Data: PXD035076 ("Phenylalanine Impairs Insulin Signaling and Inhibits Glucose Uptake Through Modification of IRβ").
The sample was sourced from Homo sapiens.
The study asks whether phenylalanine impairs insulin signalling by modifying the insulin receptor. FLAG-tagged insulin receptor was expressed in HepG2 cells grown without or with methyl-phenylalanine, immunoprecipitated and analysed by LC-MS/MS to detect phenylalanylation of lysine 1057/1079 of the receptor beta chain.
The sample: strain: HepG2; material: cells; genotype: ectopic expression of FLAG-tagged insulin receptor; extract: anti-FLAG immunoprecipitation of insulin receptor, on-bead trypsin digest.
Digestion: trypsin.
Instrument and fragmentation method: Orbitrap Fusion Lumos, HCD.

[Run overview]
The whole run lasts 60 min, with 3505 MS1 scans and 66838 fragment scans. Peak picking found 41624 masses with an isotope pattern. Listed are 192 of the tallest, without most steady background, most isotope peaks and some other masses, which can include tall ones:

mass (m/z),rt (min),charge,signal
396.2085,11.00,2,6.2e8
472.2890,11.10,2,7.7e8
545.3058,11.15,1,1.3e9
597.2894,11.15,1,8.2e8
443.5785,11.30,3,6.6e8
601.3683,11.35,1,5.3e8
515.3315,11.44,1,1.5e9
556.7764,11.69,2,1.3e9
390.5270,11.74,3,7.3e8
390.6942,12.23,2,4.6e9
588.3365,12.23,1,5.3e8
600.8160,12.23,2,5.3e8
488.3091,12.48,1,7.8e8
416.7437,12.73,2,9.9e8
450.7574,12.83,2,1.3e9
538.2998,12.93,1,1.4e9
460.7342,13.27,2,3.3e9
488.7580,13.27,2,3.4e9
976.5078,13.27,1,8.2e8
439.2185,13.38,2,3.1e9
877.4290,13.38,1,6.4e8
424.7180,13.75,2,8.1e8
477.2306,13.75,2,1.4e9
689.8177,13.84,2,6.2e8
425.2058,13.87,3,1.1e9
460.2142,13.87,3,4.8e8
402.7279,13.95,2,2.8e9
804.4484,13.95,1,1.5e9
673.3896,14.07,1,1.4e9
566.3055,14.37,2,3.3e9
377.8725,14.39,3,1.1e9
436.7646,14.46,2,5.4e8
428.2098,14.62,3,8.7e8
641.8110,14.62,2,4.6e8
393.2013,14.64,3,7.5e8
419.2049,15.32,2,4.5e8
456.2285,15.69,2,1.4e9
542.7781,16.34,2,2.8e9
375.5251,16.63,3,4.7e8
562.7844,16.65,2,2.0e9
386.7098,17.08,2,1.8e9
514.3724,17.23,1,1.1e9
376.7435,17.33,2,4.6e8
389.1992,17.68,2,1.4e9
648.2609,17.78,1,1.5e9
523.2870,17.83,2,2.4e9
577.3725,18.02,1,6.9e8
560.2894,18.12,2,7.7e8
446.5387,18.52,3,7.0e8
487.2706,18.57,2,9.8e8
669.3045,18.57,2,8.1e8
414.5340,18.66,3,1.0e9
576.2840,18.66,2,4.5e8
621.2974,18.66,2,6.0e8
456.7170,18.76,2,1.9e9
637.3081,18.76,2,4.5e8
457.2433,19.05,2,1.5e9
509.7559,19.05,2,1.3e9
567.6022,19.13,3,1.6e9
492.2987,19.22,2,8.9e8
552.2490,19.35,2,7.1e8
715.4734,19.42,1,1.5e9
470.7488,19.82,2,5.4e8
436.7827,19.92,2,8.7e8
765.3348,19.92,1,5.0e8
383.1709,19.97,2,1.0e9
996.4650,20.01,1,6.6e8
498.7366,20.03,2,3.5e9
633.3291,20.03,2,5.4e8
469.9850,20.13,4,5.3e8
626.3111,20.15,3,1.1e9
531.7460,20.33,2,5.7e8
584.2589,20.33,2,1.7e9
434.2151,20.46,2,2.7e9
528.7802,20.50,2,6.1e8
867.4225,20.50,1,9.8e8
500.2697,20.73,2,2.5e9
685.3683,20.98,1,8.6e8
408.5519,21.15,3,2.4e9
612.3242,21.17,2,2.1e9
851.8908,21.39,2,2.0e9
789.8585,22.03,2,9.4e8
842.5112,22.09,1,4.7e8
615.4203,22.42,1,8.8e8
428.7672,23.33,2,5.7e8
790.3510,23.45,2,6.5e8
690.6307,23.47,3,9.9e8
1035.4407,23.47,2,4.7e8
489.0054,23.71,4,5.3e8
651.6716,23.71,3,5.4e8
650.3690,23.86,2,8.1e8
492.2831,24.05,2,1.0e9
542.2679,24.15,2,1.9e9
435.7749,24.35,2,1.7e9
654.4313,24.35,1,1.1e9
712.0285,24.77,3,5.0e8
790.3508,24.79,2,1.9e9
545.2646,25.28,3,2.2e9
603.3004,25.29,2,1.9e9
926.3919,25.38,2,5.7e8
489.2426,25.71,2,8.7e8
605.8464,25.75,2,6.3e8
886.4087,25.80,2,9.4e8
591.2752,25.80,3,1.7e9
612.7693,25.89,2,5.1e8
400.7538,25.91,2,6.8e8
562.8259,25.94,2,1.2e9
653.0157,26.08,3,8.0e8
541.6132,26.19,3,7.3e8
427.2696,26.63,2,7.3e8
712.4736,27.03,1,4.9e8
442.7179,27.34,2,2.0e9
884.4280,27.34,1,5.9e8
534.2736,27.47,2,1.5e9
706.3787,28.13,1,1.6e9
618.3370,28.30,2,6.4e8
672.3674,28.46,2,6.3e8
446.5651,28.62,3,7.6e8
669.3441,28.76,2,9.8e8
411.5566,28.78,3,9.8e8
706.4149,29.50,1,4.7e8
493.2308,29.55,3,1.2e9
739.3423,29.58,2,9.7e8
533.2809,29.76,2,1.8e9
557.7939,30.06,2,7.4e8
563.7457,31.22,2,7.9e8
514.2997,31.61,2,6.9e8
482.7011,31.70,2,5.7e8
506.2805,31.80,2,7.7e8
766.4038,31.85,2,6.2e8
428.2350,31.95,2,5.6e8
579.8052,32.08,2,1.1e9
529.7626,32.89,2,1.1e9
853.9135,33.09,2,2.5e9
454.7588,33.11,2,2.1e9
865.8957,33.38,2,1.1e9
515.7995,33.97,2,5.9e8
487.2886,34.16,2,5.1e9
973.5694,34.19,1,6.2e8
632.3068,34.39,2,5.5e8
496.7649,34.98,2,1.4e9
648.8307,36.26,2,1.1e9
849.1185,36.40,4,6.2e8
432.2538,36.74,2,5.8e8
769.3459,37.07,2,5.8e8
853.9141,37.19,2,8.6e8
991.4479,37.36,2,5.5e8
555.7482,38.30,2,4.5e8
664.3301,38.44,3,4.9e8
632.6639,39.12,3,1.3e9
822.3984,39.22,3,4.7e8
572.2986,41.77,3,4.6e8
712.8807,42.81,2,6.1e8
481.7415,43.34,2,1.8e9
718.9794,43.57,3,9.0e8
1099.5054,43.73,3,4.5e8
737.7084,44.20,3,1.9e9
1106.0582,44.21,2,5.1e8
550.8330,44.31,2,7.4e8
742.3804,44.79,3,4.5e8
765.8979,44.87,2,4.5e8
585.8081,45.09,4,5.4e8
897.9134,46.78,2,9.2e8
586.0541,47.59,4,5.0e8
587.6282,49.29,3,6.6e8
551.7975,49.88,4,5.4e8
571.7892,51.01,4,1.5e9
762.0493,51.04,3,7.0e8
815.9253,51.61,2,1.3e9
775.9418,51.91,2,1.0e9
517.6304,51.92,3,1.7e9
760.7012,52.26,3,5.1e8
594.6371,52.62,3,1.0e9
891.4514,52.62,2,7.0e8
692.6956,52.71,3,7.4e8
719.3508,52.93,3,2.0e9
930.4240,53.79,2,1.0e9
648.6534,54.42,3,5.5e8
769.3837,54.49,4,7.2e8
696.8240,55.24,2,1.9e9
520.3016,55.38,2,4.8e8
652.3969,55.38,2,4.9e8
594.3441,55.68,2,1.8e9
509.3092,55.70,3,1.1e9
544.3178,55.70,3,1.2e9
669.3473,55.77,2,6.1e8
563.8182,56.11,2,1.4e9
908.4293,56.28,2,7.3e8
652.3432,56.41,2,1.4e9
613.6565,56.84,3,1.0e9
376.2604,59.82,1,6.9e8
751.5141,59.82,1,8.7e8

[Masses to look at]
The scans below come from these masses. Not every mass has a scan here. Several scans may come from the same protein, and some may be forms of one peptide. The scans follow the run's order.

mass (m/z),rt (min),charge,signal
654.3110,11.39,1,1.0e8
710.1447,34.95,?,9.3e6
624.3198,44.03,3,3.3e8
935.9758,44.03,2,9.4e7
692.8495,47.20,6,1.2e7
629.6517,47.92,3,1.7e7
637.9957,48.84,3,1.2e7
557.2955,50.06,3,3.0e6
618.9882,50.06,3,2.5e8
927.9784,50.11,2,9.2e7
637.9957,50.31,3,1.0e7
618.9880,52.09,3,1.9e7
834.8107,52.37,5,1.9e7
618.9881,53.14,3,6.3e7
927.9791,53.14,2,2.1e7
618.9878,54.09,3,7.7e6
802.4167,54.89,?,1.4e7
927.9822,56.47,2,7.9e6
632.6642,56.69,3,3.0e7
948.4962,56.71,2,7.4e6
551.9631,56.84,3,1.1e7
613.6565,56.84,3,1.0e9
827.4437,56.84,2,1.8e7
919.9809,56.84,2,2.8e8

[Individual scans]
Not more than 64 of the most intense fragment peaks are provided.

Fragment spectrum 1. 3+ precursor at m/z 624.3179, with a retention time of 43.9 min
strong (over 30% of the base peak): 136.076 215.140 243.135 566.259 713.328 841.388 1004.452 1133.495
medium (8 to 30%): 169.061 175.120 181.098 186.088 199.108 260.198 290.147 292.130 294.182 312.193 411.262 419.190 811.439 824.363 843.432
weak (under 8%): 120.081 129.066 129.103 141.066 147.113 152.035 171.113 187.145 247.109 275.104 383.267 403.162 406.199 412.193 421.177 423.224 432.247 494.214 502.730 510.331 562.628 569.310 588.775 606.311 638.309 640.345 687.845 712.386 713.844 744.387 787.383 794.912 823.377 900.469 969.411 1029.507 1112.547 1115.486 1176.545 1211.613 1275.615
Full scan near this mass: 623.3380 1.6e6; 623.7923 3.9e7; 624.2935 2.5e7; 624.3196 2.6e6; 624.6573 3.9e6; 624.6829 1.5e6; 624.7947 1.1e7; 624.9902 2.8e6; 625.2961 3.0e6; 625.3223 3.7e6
Fragment annotation: y1 147.113, y2 260.198, y4 432.247, y5 569.310, y6 640.345, y7 787.383, y8 900.469, y9 1029.507, y10 1176.545, y10^2 588.775, y11 1275.615, y11^2 638.309, y12^2 687.845, y13^2 744.387, y14^2 794.912, y15^2 843.432, y15^3 562.628, b2 186.088, y1-H2O 129.103, y10-CH4SO 1112.547, y11-CH4SO 1211.613, y11-CH4SO^2 606.311, y13-CH4SO^2 712.386, y15-CH4SO^2 811.439, b2-NH3 169.061
First choice: GQPTLVVM[Oxidation]ELM[Oxidation]AHGDLK
How sure: firm
Probably co-isolated: IEYQFFEDR/2 at m/z 623.79, with y1 175.120, b2 243.135, y2 290.147, b3 406.199, y3 419.190, y4 566.259, y5 713.328, y6 841.388, y7 1004.452, y8 1133.495

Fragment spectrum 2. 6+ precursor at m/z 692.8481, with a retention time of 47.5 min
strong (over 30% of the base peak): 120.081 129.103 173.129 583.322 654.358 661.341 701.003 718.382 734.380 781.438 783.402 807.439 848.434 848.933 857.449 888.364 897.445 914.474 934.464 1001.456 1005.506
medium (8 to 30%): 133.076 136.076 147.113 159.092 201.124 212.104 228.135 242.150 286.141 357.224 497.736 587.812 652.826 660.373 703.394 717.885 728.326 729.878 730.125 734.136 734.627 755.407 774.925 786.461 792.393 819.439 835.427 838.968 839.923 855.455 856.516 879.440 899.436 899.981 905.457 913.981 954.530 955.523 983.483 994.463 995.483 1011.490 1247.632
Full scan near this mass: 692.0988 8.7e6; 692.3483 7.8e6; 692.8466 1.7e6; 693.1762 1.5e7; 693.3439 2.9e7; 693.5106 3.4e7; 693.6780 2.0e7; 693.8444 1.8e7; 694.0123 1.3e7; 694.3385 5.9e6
Fragment annotation: y1 147.113, y16^2 848.933, b2 201.124, b3 357.224, b5 583.322, b6 654.358, b7 783.402, b8 897.445, b9 1011.490, b12^2 661.341, b17^2 913.981, y1-H2O 129.103, y16-H2O^2 839.923, b8-H2O 879.440, b9-NH3 994.463, b9-NH3^2 497.736, b12-NH3^2 652.826, b16-H2O^2 848.434, a2 173.129, a7 755.407, int NP 212.104, int LN 228.135, int LQ 242.150, immonium Y 136.076
First choice: SLRPEAENNPGRPPPTLQEMIQMAAEIADGMAYLNAKK
How sure: good

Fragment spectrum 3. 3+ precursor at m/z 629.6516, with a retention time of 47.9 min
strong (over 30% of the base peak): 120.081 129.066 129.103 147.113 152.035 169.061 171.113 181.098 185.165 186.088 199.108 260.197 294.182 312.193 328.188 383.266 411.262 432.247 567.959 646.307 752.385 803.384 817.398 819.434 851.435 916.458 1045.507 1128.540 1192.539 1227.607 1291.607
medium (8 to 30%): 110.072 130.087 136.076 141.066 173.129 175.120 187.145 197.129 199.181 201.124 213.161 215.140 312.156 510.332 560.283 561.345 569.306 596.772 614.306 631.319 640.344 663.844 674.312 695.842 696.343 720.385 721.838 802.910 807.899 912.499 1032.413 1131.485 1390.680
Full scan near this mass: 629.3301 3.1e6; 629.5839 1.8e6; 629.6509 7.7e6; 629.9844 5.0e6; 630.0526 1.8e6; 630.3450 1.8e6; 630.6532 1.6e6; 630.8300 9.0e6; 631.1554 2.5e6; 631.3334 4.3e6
Compared with scan 1, this peptide measures about 16.00 Da heavier. Recurring here: scan 1's b2, y1, y2, y4, y5 and y6. Moved by the same mass, divided by the ion's charge: scan 1's y8 to 916.458, y9 to 1045.507, y10 to 1192.539, y10^2 to 596.772, y11 to 1291.607.
Fragment annotation: y1 147.113, y2 260.197, y4 432.247, y5 569.306, y6 640.344, y8 916.458, y9 1045.507, y10 1192.539, y10^2 596.772, y11 1291.607, y11^2 646.307, y12 1390.680, y12^2 695.842, y13^2 752.385, y14^2 802.910, y15^2 851.435, y15^3 567.959, b2 186.088, y1-H2O 129.103, y1-NH3 130.087, y10-CH4SO 1128.540, y11-CH4SO 1227.607, y11-CH4SO^2 614.306, y12-CH4SO^2 663.844, y13-CH4SO^2 720.385, y15-CH4SO^2 819.434, b2-NH3 169.061, int PT-CO 171.113, int PT-H2O 181.098, int LV-CO 185.165, int TL-CO 187.145, int TL-H2O 197.129, int PT 199.108, int LV 213.161, int TL 215.140, int PTL-H2O 294.182, int PTL 312.193, int PTLV 411.262, int PTLVV 510.332, immonium H 110.072, y12^2 isotope 696.343
First choice: GQPTLVVM[Oxidation]ELM[Dioxidation]AHGDLK
How sure: good

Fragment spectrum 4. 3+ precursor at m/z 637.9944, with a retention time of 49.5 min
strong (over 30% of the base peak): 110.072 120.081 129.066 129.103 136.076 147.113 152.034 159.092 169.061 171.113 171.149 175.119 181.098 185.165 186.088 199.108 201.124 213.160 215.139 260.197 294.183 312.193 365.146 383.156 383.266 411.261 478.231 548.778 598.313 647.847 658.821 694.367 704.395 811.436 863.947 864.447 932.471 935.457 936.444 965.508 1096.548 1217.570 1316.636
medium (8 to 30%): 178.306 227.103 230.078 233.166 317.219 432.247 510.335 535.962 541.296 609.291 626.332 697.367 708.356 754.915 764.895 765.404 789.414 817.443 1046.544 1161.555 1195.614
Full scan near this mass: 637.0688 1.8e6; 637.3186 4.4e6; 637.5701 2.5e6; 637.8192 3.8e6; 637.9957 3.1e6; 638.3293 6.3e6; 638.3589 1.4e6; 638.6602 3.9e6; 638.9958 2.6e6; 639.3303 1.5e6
Relative to scan 1, this peptide measures about 41.03 Da heavier. Shared peaks include that scan's b2, y1, y2 and y4. Shifted by that mass, divided by the ion's charge: that scan's y10 to 1217.570, y10^2 to 609.291, y11 to 1316.636, y11^2 to 658.821, y12^2 to 708.356.
Fragment annotation: y1 147.113, y2 260.197, y4 432.247, y5 626.332, y6 697.367, y10 1217.570, y10^2 609.291, y11 1316.636, y11^2 658.821, y12^2 708.356, y13^2 764.895, y15^2 863.947, b2 186.088, y1-H2O 129.103, b2-NH3 169.061, int PTL-H2O 294.183, int PTL 312.193, int PTLV 411.261, immonium H 110.072, y13^2 isotope 765.404, y15^2 isotope 864.447
First choice: GQPTLVVMELM[Oxidation]AH[Carbamidomethyl]GDLK
How sure: tentative
Alternatives: GQPTLVVMELM[Oxidation]AHGD[Carbamidomethyl]LK (speculative)

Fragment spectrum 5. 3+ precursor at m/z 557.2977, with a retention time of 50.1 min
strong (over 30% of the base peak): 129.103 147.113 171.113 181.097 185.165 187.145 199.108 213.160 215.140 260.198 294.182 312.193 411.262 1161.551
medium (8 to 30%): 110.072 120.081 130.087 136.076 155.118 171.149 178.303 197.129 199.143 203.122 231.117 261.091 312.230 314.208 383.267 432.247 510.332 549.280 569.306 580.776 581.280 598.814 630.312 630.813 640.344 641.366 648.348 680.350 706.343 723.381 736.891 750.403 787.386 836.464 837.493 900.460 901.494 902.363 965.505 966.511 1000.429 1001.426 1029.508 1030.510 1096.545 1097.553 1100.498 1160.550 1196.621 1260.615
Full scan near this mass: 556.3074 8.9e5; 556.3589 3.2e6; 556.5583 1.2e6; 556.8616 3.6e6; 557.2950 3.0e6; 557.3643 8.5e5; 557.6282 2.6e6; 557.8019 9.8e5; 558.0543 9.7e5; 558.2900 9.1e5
Compared with scan 1, this peptide measures about 201.06 Da lighter. Recurring here: scan 1's y1, y2, y4, y5, y6, y7, y8 and y9.
Fragment annotation: y1 147.113, y2 260.198, y4 432.247, y5 569.306, y6 640.344, y7 787.386, y8 900.460, y9 1029.508, y10 1160.550, y10^2 580.776, y11^2 630.312, b2 199.108, b3 312.193, b4 411.262, b5 510.332, b6 641.366, y1-H2O 129.103, y1-NH3 130.087, y7-CH4SO 723.381, y8-CH4SO 836.464, y9-CH4SO 965.505, y10-CH4SO 1096.545, b2-H2O 181.097, b3-H2O 294.182, a2 171.113, a4 383.267, int VV-CO 171.149, int LV-CO 185.165, int TL-CO 187.145, int TL-H2O 197.129, int VV 199.143, int VM-CO 203.122, int LV 213.160, int TL 215.140, int VM 231.117, int ME 261.091, int LVV 312.230, int TLV 314.208, immonium H 110.072, y9-CH4SO isotope 966.511
First choice: PTLVVMELM[Oxidation]AHGDLK
How sure: firm

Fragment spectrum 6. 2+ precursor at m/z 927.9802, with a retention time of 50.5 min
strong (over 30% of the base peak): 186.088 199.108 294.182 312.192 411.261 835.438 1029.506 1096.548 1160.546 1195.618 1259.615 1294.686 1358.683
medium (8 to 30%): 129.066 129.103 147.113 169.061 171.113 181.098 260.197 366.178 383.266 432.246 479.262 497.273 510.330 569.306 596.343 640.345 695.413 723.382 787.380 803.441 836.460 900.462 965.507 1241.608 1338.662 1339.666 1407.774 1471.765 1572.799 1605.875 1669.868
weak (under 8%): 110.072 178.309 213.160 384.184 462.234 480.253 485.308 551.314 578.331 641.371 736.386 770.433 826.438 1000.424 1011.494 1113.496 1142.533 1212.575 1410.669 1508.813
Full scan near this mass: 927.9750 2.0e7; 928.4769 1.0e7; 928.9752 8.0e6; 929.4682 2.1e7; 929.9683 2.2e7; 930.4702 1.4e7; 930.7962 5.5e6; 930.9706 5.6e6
Relative to scan 1, this peptide measures about 15.99 Da lighter. Recurring here: scan 1's y1, y2, y4, y5, y6, y7, y8 and y9. Moved by the same mass, divided by the ion's charge: scan 1's y10 to 1160.546, y11 to 1259.615, y13^2 to 736.386, y15^2 to 835.438.
Fragment annotation: y1 147.113, y2 260.197, y4 432.246, y5 569.306, y6 640.345, y7 787.380, y8 900.462, y9 1029.506, y10 1160.546, y11 1259.615, y12 1358.683, y13 1471.765, y13^2 736.386, y15 1669.868, y15^2 835.438, b2 186.088, b4 384.184, b5 497.273, b6 596.343, b7 695.413, y1-H2O 129.103, y7-CH4SO 723.382, y8-CH4SO 836.460, y9-CH4SO 965.507, y9-H2O 1011.494, y10-CH4SO 1096.548, y10-H2O 1142.533, y11-CH4SO 1195.618, y11-H2O 1241.608, y12-CH4SO 1294.686, y13-CH4SO 1407.774, y14-CH4SO 1508.813, y15-CH4SO 1605.875, y15-CH4SO^2 803.441, b2-NH3 169.061, b4-H2O 366.178, b5-H2O 479.262, b6-H2O 578.331, int PT-CO 171.113, int PT-H2O 181.098, int PT 199.108, int LV 213.160, int PTL-H2O 294.182, int PTL 312.192, int PTLV 411.261, int PTLVV 510.330, int PTLVVM 641.371, immonium H 110.072
First choice: GQPTLVVMELM[Oxidation]AHGDLK
How sure: firm

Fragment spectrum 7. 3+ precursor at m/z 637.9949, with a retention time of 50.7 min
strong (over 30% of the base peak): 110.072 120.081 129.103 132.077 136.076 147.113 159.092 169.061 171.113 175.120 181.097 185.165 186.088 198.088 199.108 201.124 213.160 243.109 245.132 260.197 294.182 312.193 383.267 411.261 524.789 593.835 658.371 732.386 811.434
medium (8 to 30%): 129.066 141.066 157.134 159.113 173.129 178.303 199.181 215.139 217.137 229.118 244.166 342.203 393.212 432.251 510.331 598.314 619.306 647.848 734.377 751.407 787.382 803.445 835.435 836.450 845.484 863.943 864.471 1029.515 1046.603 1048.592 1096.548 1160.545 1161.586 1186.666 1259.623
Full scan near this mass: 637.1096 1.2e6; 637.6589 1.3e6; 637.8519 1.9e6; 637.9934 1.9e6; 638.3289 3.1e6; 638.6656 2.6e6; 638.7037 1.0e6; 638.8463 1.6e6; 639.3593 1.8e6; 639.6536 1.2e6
Fragment annotation: none
First choice: unknown

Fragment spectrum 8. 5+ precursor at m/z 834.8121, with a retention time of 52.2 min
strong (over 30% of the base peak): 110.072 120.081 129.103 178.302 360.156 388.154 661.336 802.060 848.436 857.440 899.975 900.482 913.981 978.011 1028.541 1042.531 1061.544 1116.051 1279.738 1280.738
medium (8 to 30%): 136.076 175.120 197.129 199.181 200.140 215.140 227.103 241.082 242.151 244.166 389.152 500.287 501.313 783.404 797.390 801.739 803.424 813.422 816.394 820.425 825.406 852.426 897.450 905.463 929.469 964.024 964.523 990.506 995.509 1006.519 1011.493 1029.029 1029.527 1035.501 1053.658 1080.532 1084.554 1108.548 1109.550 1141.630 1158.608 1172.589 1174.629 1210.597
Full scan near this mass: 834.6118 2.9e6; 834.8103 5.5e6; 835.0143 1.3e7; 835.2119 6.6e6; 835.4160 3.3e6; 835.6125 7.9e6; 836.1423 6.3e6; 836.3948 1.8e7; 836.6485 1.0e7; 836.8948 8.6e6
Fragment annotation: b7 783.404, b8 897.450, b9 1011.493, b10 1108.548, b12^2 661.336, b16^2 857.440, b17^2 913.981, b18^2 978.011, b19^2 1042.531, b20^2 1116.051, b21^2 1172.589, y1-H2O 129.103, b16-H2O^2 848.436, b17-NH3^2 905.463, immonium Y 136.076, b10 isotope 1109.550
First choice: SLRPEAENNPGRPPPTLQEM[Oxidation]IQMAAEIADGMAYLN[Deamidated]AKK selected as M+1
How sure: tentative
Alternatives: SLRPEAENNPGRPPPTLQEM[Oxidation]IQMAAEIADGMAYLNAKK selected as M+2 (speculative); SLRPEAENNPGRPPPTLQEM[Oxidation]IQ[Deamidated]MAAEIADGMAYLNAKK selected as M+1 (speculative)

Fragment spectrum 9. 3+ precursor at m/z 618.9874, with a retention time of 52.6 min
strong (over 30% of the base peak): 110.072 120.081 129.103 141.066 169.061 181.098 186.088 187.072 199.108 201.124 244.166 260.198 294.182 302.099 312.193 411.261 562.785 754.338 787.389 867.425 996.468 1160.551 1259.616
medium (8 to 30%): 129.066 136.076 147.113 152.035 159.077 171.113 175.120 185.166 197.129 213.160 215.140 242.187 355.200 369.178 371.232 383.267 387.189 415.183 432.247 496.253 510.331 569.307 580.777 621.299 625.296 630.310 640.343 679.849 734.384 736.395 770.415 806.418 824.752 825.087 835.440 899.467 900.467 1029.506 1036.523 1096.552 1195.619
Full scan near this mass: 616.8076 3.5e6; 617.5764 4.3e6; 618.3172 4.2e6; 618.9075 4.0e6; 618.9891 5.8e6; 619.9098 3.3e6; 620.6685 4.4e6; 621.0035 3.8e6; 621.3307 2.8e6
The same neutral mass as scan 6, in a different charge state, but 2 min later. Shared peaks include scan 6's y5, y6, y8, y9, y10, y11, y13^2 and y15^2.
Fragment annotation: y1 147.113, y2 260.198, y4 432.247, y5 569.307, y6 640.343, y8 900.467, y9 1029.506, y10 1160.551, y10^2 580.777, y11 1259.616, y11^2 630.310, y12^2 679.849, y13^2 736.395, y15^2 835.440, y16^2 899.467, b2 186.088, y1-H2O 129.103, y2-H2O 242.187, y10-CH4SO 1096.552, y11-CH4SO 1195.619, b2-NH3 169.061, int PTL-H2O 294.182, int PTL 312.193, int PTLV 411.261, int PTLVV 510.331, immonium H 110.072
First choice: GQPTLVVMELM[Oxidation]AHGDLK
How sure: firm

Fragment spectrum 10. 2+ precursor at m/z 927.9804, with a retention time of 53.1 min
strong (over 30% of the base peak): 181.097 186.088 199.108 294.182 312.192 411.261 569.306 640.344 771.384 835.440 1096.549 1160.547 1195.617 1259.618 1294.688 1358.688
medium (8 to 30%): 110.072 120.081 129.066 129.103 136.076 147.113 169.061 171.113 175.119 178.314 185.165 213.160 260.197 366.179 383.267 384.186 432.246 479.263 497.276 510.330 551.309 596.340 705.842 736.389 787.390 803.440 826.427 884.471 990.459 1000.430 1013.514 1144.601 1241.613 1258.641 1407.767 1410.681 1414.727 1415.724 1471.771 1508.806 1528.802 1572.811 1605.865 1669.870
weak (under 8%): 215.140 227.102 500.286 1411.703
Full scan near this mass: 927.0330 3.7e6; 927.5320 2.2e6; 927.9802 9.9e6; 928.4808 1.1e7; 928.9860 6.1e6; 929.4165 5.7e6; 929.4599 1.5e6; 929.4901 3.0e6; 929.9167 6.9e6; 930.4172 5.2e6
The same precursor as scan 6, but 3 min later. A modification may sit on another residue here, which would move the fragments between the two sites. Recurring here: that scan's y6, y10, y11, y12, y13, y13^2, y15 and y15^2.
Fragment annotation: y1 147.113, y2 260.197, y4 432.246, y5 569.306, y6 640.344, y7 771.384, y8 884.471, y9 1013.514, y10 1160.547, y11 1259.618, y12 1358.688, y13 1471.771, y13^2 736.389, y14 1572.811, y15 1669.870, y15^2 835.440, b2 186.088, b4 384.186, b5 497.276, b6 596.340, y1-H2O 129.103, y10-CH4SO 1096.549, y11-CH4SO 1195.617, y11-H2O 1241.613, y12-CH4SO 1294.688, y13-CH4SO 1407.767, y15-CH4SO 1605.865, y15-CH4SO^2 803.440, y15-H2O^2 826.427, b2-NH3 169.061, b4-H2O 366.179, b5-H2O 479.263, int PT-CO 171.113, int PT-H2O 181.097, int LV-CO 185.165, int PT 199.108, int LV 213.160, int TL 215.140, int PTL-H2O 294.182, int PTL 312.192, int PTLV 411.261, int PTLVV 510.330, immonium H 110.072
First choice: GQPTLVVM[Oxidation]ELMAHGDLK
How sure: firm

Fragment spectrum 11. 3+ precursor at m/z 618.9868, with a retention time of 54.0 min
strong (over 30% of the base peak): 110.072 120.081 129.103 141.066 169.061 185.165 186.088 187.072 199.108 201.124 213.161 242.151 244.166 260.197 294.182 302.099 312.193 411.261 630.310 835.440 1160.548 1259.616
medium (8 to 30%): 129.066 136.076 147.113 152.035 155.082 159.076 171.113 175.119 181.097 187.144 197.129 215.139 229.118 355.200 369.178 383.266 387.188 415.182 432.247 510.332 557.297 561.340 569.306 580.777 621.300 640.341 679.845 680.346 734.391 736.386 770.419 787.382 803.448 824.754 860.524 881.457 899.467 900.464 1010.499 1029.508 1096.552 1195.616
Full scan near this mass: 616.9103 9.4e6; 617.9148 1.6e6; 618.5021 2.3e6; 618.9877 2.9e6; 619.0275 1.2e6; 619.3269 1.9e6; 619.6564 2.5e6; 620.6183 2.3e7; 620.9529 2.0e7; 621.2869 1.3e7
The same precursor as scan 9. Recurring here: that scan's y10, y10^2, y11, y11^2, y12^2, y13^2, y15^2 and y16^2.
Fragment annotation: y1 147.113, y2 260.197, y4 432.247, y5 569.306, y6 640.341, y7 787.382, y8 900.464, y9 1029.508, y10 1160.548, y10^2 580.777, y11 1259.616, y11^2 630.310, y12^2 679.845, y13^2 736.386, y15^2 835.440, y15^3 557.297, y16^2 899.467, b2 186.088, y1-H2O 129.103, y10-CH4SO 1096.552, y11-CH4SO 1195.616, b2-NH3 169.061, int PTL-H2O 294.182, int PTL 312.193, int PTLV 411.261, int PTLVV 510.332, immonium H 110.072, y12^2 isotope 680.346
First choice: GQPTLVVMELM[Oxidation]AHGDLK
How sure: firm

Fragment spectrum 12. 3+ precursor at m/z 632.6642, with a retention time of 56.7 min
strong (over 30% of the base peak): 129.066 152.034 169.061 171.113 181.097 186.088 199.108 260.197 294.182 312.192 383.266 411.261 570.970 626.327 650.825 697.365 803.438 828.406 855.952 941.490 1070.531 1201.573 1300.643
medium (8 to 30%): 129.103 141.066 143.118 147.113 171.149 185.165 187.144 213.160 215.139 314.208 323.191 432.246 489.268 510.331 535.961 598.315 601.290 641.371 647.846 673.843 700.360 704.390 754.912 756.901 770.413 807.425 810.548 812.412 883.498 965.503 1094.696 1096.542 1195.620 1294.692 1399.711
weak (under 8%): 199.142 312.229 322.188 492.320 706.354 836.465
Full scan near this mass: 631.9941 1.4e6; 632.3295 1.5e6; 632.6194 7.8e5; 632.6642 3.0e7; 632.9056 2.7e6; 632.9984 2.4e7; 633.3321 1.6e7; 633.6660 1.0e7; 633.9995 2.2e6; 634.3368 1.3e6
Against scan 1, this peptide measures about 25.04 Da heavier. The peaks in common include that scan's b2, y1 and y2. Shifted by that mass, divided by the ion's charge: scan 1's y10 to 1201.573, y10^2 to 601.290, y11 to 1300.643, y11^2 to 650.825, y12^2 to 700.360.
Fragment annotation: y1 147.113, y2 260.197, y3 432.246, y4 489.268, y5 626.327, y6 697.365, y7 828.406, y8 941.490, y9 1070.531, y10 1201.573, y10^2 601.290, y11 1300.643, y11^2 650.825, y12 1399.711, y12^2 700.360, y13^2 756.901, y14^2 807.425, y15^2 855.952, y15^3 570.970, b2 186.088, y1-H2O 129.103, b2-NH3 169.061, int PT-CO 171.113, int PT-H2O 181.097, int LV-CO 185.165, int TL-CO 187.144, int PT 199.108, int LV 213.160, int TL 215.139, int PTL-H2O 294.182, int PTL 312.192, int LVV 312.229, int TLV 314.208, int PTLV 411.261, int PTLVV 510.331, int PTLVVM 641.371
First choice: GQPTLVVMELMAHGD[Carbamidomethyl]LK
How sure: fair
Alternatives: GQPTLVVMELMAH[Carbamidomethyl]GDLK (speculative)

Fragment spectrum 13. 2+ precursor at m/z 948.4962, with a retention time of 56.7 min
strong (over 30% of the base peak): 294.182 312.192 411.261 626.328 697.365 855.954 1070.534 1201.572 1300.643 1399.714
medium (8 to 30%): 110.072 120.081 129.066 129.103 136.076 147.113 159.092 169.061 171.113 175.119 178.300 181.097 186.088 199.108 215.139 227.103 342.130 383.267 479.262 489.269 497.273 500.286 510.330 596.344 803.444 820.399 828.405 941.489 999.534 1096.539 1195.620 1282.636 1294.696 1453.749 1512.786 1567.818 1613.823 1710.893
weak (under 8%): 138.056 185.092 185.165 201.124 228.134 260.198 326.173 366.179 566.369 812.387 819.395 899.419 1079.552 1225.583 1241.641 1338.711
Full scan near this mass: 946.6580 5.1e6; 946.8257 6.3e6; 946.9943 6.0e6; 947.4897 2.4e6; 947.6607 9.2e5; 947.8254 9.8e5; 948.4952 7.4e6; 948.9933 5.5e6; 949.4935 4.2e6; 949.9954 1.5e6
Compared with scan 1, the neutral mass is about 25.05 Da heavier. Shared peaks include scan 1's b2, y1 and y2. Moved by the same mass, divided by the ion's charge: scan 1's y10 to 1201.572, y11 to 1300.643, y15^2 to 855.954.
Fragment annotation: y1 147.113, y2 260.198, y4 489.269, y5 626.328, y6 697.365, y7 828.405, y8 941.489, y9 1070.534, y10 1201.572, y11 1300.643, y12 1399.714, y13 1512.786, y15 1710.893, y15^2 855.954, b2 186.088, b5 497.273, b6 596.344, y1-H2O 129.103, y11-H2O 1282.636, b2-NH3 169.061, b4-H2O 366.179, b5-H2O 479.262, int PT-CO 171.113, int PT-H2O 181.097, int PT 199.108, int TL 215.139, int PTL-H2O 294.182, int PTL 312.192, int PTLV 411.261, int PTLVV 510.330, immonium H 110.072
First choice: GQPTLVVMELMAHGD[Carbamidomethyl]LK
How sure: fair

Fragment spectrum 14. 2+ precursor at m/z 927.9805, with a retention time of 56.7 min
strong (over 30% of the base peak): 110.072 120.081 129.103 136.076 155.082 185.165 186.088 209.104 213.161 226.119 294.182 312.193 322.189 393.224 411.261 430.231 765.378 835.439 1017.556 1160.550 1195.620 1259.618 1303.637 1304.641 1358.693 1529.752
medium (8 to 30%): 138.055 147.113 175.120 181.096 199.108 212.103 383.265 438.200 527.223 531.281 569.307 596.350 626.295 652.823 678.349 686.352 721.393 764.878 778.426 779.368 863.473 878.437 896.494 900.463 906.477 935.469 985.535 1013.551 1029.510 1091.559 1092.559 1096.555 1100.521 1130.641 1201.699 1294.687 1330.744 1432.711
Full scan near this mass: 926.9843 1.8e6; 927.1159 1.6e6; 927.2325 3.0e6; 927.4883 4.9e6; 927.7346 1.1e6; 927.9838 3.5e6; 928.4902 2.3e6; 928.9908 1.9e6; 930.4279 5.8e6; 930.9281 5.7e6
Same precursor as scan 10, but 4 min later. A modification may sit on another residue here, which would move the fragments between the two sites. The peaks in common include that scan's b2, b6, y1, y5, y10, y11, y12 and y15^2.
Fragment annotation: y1 147.113, y5 569.307, y8 900.463, y9 1029.510, y10 1160.550, y11 1259.618, y12 1358.693, y15^2 835.439, b2 186.088, b6 596.350, y1-H2O 129.103, y10-CH4SO 1096.555, y11-CH4SO 1195.620, y12-CH4SO 1294.687, immonium H 110.072
First choice: GQPTLVVMELM[Oxidation]AHGDLK
How sure: firm

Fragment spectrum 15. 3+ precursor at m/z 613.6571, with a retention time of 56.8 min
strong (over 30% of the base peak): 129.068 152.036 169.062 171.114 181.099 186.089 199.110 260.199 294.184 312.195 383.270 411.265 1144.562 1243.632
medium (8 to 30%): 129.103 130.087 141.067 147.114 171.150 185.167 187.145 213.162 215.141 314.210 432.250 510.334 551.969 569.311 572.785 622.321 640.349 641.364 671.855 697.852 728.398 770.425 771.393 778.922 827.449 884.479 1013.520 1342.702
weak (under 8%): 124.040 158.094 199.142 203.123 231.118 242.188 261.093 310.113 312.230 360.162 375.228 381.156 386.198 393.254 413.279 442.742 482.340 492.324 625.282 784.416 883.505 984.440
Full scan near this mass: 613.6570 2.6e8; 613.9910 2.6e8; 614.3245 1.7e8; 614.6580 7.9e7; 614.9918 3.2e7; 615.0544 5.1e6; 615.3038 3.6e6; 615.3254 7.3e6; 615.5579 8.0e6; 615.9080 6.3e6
Against scan 11, this peptide measures about 15.99 Da lighter. Recurring here: that scan's b2, y1, y2, y4, y5 and y6. Shifted by that mass, divided by the ion's charge: that scan's y7 to 771.393, y8 to 884.479, y9 to 1013.520, y10 to 1144.562, y10^2 to 572.785.
Fragment annotation: y1 147.114, y2 260.199, y3 375.228, y4 432.250, y5 569.311, y6 640.349, y7 771.393, y7^2 386.198, y8 884.479, y8^2 442.742, y9 1013.520, y10 1144.562, y10^2 572.785, y11 1243.632, y11^2 622.321, y12 1342.702, y12^2 671.855, y13^2 728.398, y14^2 778.922, y15^2 827.449, y15^3 551.969, b2 186.089, y1-H2O 129.103, y1-NH3 130.087, y2-H2O 242.188, b2-NH3 169.062, a2 158.094, int PT-CO 171.114, int PT-H2O 181.099, int LV-CO 185.167, int TL-CO 187.145, int PT 199.110, int VM-CO 203.123, int LV 213.162, int TL 215.141, int VM 231.118, int ME 261.093, int PTL-H2O 294.184, int PTL 312.195, int LVV 312.230, int TLV 314.210, int VME 360.162, int AHGD 381.156, int PTLV 411.265, int TLVV 413.279, int PTLVV 510.334
First choice: GQPTLVVMELMAHGDLK
How sure: firm

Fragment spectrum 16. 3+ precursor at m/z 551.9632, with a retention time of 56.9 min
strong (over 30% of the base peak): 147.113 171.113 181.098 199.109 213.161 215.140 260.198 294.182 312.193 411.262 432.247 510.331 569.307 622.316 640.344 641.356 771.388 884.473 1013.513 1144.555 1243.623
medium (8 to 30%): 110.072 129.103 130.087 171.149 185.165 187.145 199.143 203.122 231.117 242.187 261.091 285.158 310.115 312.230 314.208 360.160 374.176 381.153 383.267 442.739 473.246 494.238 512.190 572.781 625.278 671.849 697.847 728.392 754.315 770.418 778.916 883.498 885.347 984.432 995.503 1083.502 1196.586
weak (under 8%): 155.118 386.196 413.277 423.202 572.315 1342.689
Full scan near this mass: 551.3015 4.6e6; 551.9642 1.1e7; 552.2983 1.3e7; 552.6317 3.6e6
Against scan 5, this peptide measures about 16.00 Da lighter. The peaks in common include that scan's b3, b4, b5, y1, y2, y4, y5 and y6. Moved by the same mass, divided by the ion's charge: that scan's y7 to 771.388, y8 to 884.473, y9 to 1013.513, y10 to 1144.555, y10^2 to 572.781.
Fragment annotation: y1 147.113, y2 260.198, y4 432.247, y5 569.307, y5^2 285.158, y6 640.344, y7 771.388, y7^2 386.196, y8 884.473, y8^2 442.739, y9 1013.513, y10 1144.555, y10^2 572.781, y11 1243.623, y11^2 622.316, y12 1342.689, y12^2 671.849, y13^2 728.392, y14^2 778.916, b2 199.109, b3 312.193, b4 411.262, b5 510.331, b7 770.418, b8 883.498, b13^2 697.847, y1-H2O 129.103, y1-NH3 130.087, y2-H2O 242.187, y9-H2O 995.503, b2-H2O 181.098, b3-H2O 294.182, a2 171.113, a4 383.267, int LV-CO 185.165, int TL-CO 187.145, int VM-CO 203.122, int LV 213.161, int TL 215.140, int VM 231.117, int ME 261.091, int HGD 310.115, int LVV 312.230, int TLV 314.208, int VME 360.160, int MEL 374.176, int AHGD 381.153, int TLVV 413.277, int HGDL 423.202, int VMEL 473.246, immonium H 110.072
First choice: PTLVVMELMAHGDLK
How sure: firm

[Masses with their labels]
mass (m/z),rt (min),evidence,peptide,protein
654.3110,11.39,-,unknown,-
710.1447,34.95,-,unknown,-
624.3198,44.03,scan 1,GQPTLVVM[Oxidation]ELM[Oxidation]AHGDLK,INSR
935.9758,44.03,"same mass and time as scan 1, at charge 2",GQPTLVVM[Oxidation]ELM[Oxidation]AHGDLK,INSR
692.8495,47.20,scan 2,SLRPEAENNPGRPPPTLQEMIQMAAEIADGMAYLNAKK,INSR
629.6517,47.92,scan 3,GQPTLVVM[Oxidation]ELM[Dioxidation]AHGDLK,INSR
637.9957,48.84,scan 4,GQPTLVVMELM[Oxidation]AH[Carbamidomethyl]GDLK (uncertain),"INSR, if the peptide is right"
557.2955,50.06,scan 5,PTLVVMELM[Oxidation]AHGDLK,INSR
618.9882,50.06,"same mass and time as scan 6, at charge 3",GQPTLVVMELM[Oxidation]AHGDLK,INSR
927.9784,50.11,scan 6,GQPTLVVMELM[Oxidation]AHGDLK,INSR
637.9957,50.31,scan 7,unknown,-
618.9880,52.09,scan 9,GQPTLVVMELM[Oxidation]AHGDLK,INSR
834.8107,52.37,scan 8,SLRPEAENNPGRPPPTLQEM[Oxidation]IQMAAEIADGMAYLN[Deamidated]AKK selected as M+1 (uncertain),INSR
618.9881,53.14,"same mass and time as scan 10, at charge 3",GQPTLVVM[Oxidation]ELMAHGDLK,INSR
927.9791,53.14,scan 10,GQPTLVVM[Oxidation]ELMAHGDLK,INSR
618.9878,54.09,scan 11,GQPTLVVMELM[Oxidation]AHGDLK,INSR
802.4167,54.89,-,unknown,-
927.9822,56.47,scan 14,GQPTLVVMELM[Oxidation]AHGDLK,INSR
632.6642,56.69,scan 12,GQPTLVVMELMAHGD[Carbamidomethyl]LK (site uncertain),INSR
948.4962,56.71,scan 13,GQPTLVVMELMAHGD[Carbamidomethyl]LK (uncertain),"INSR, if the peptide is right"
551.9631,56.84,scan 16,PTLVVMELMAHGDLK,INSR
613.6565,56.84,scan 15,GQPTLVVMELMAHGDLK,INSR
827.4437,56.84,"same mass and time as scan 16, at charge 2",PTLVVMELMAHGDLK,INSR
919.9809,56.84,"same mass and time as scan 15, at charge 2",GQPTLVVMELMAHGDLK,INSR

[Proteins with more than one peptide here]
- Scans 1, 2, 3, 5, 6, 8, 9, 10, 11, 12, 14, 15 and 16: 3 peptides of Insulin receptor (INSR, P06213). These scans cover residues 1096-1112 and 1117-1154 of its 1382 residues. Scans 4 and 13 may belong here too.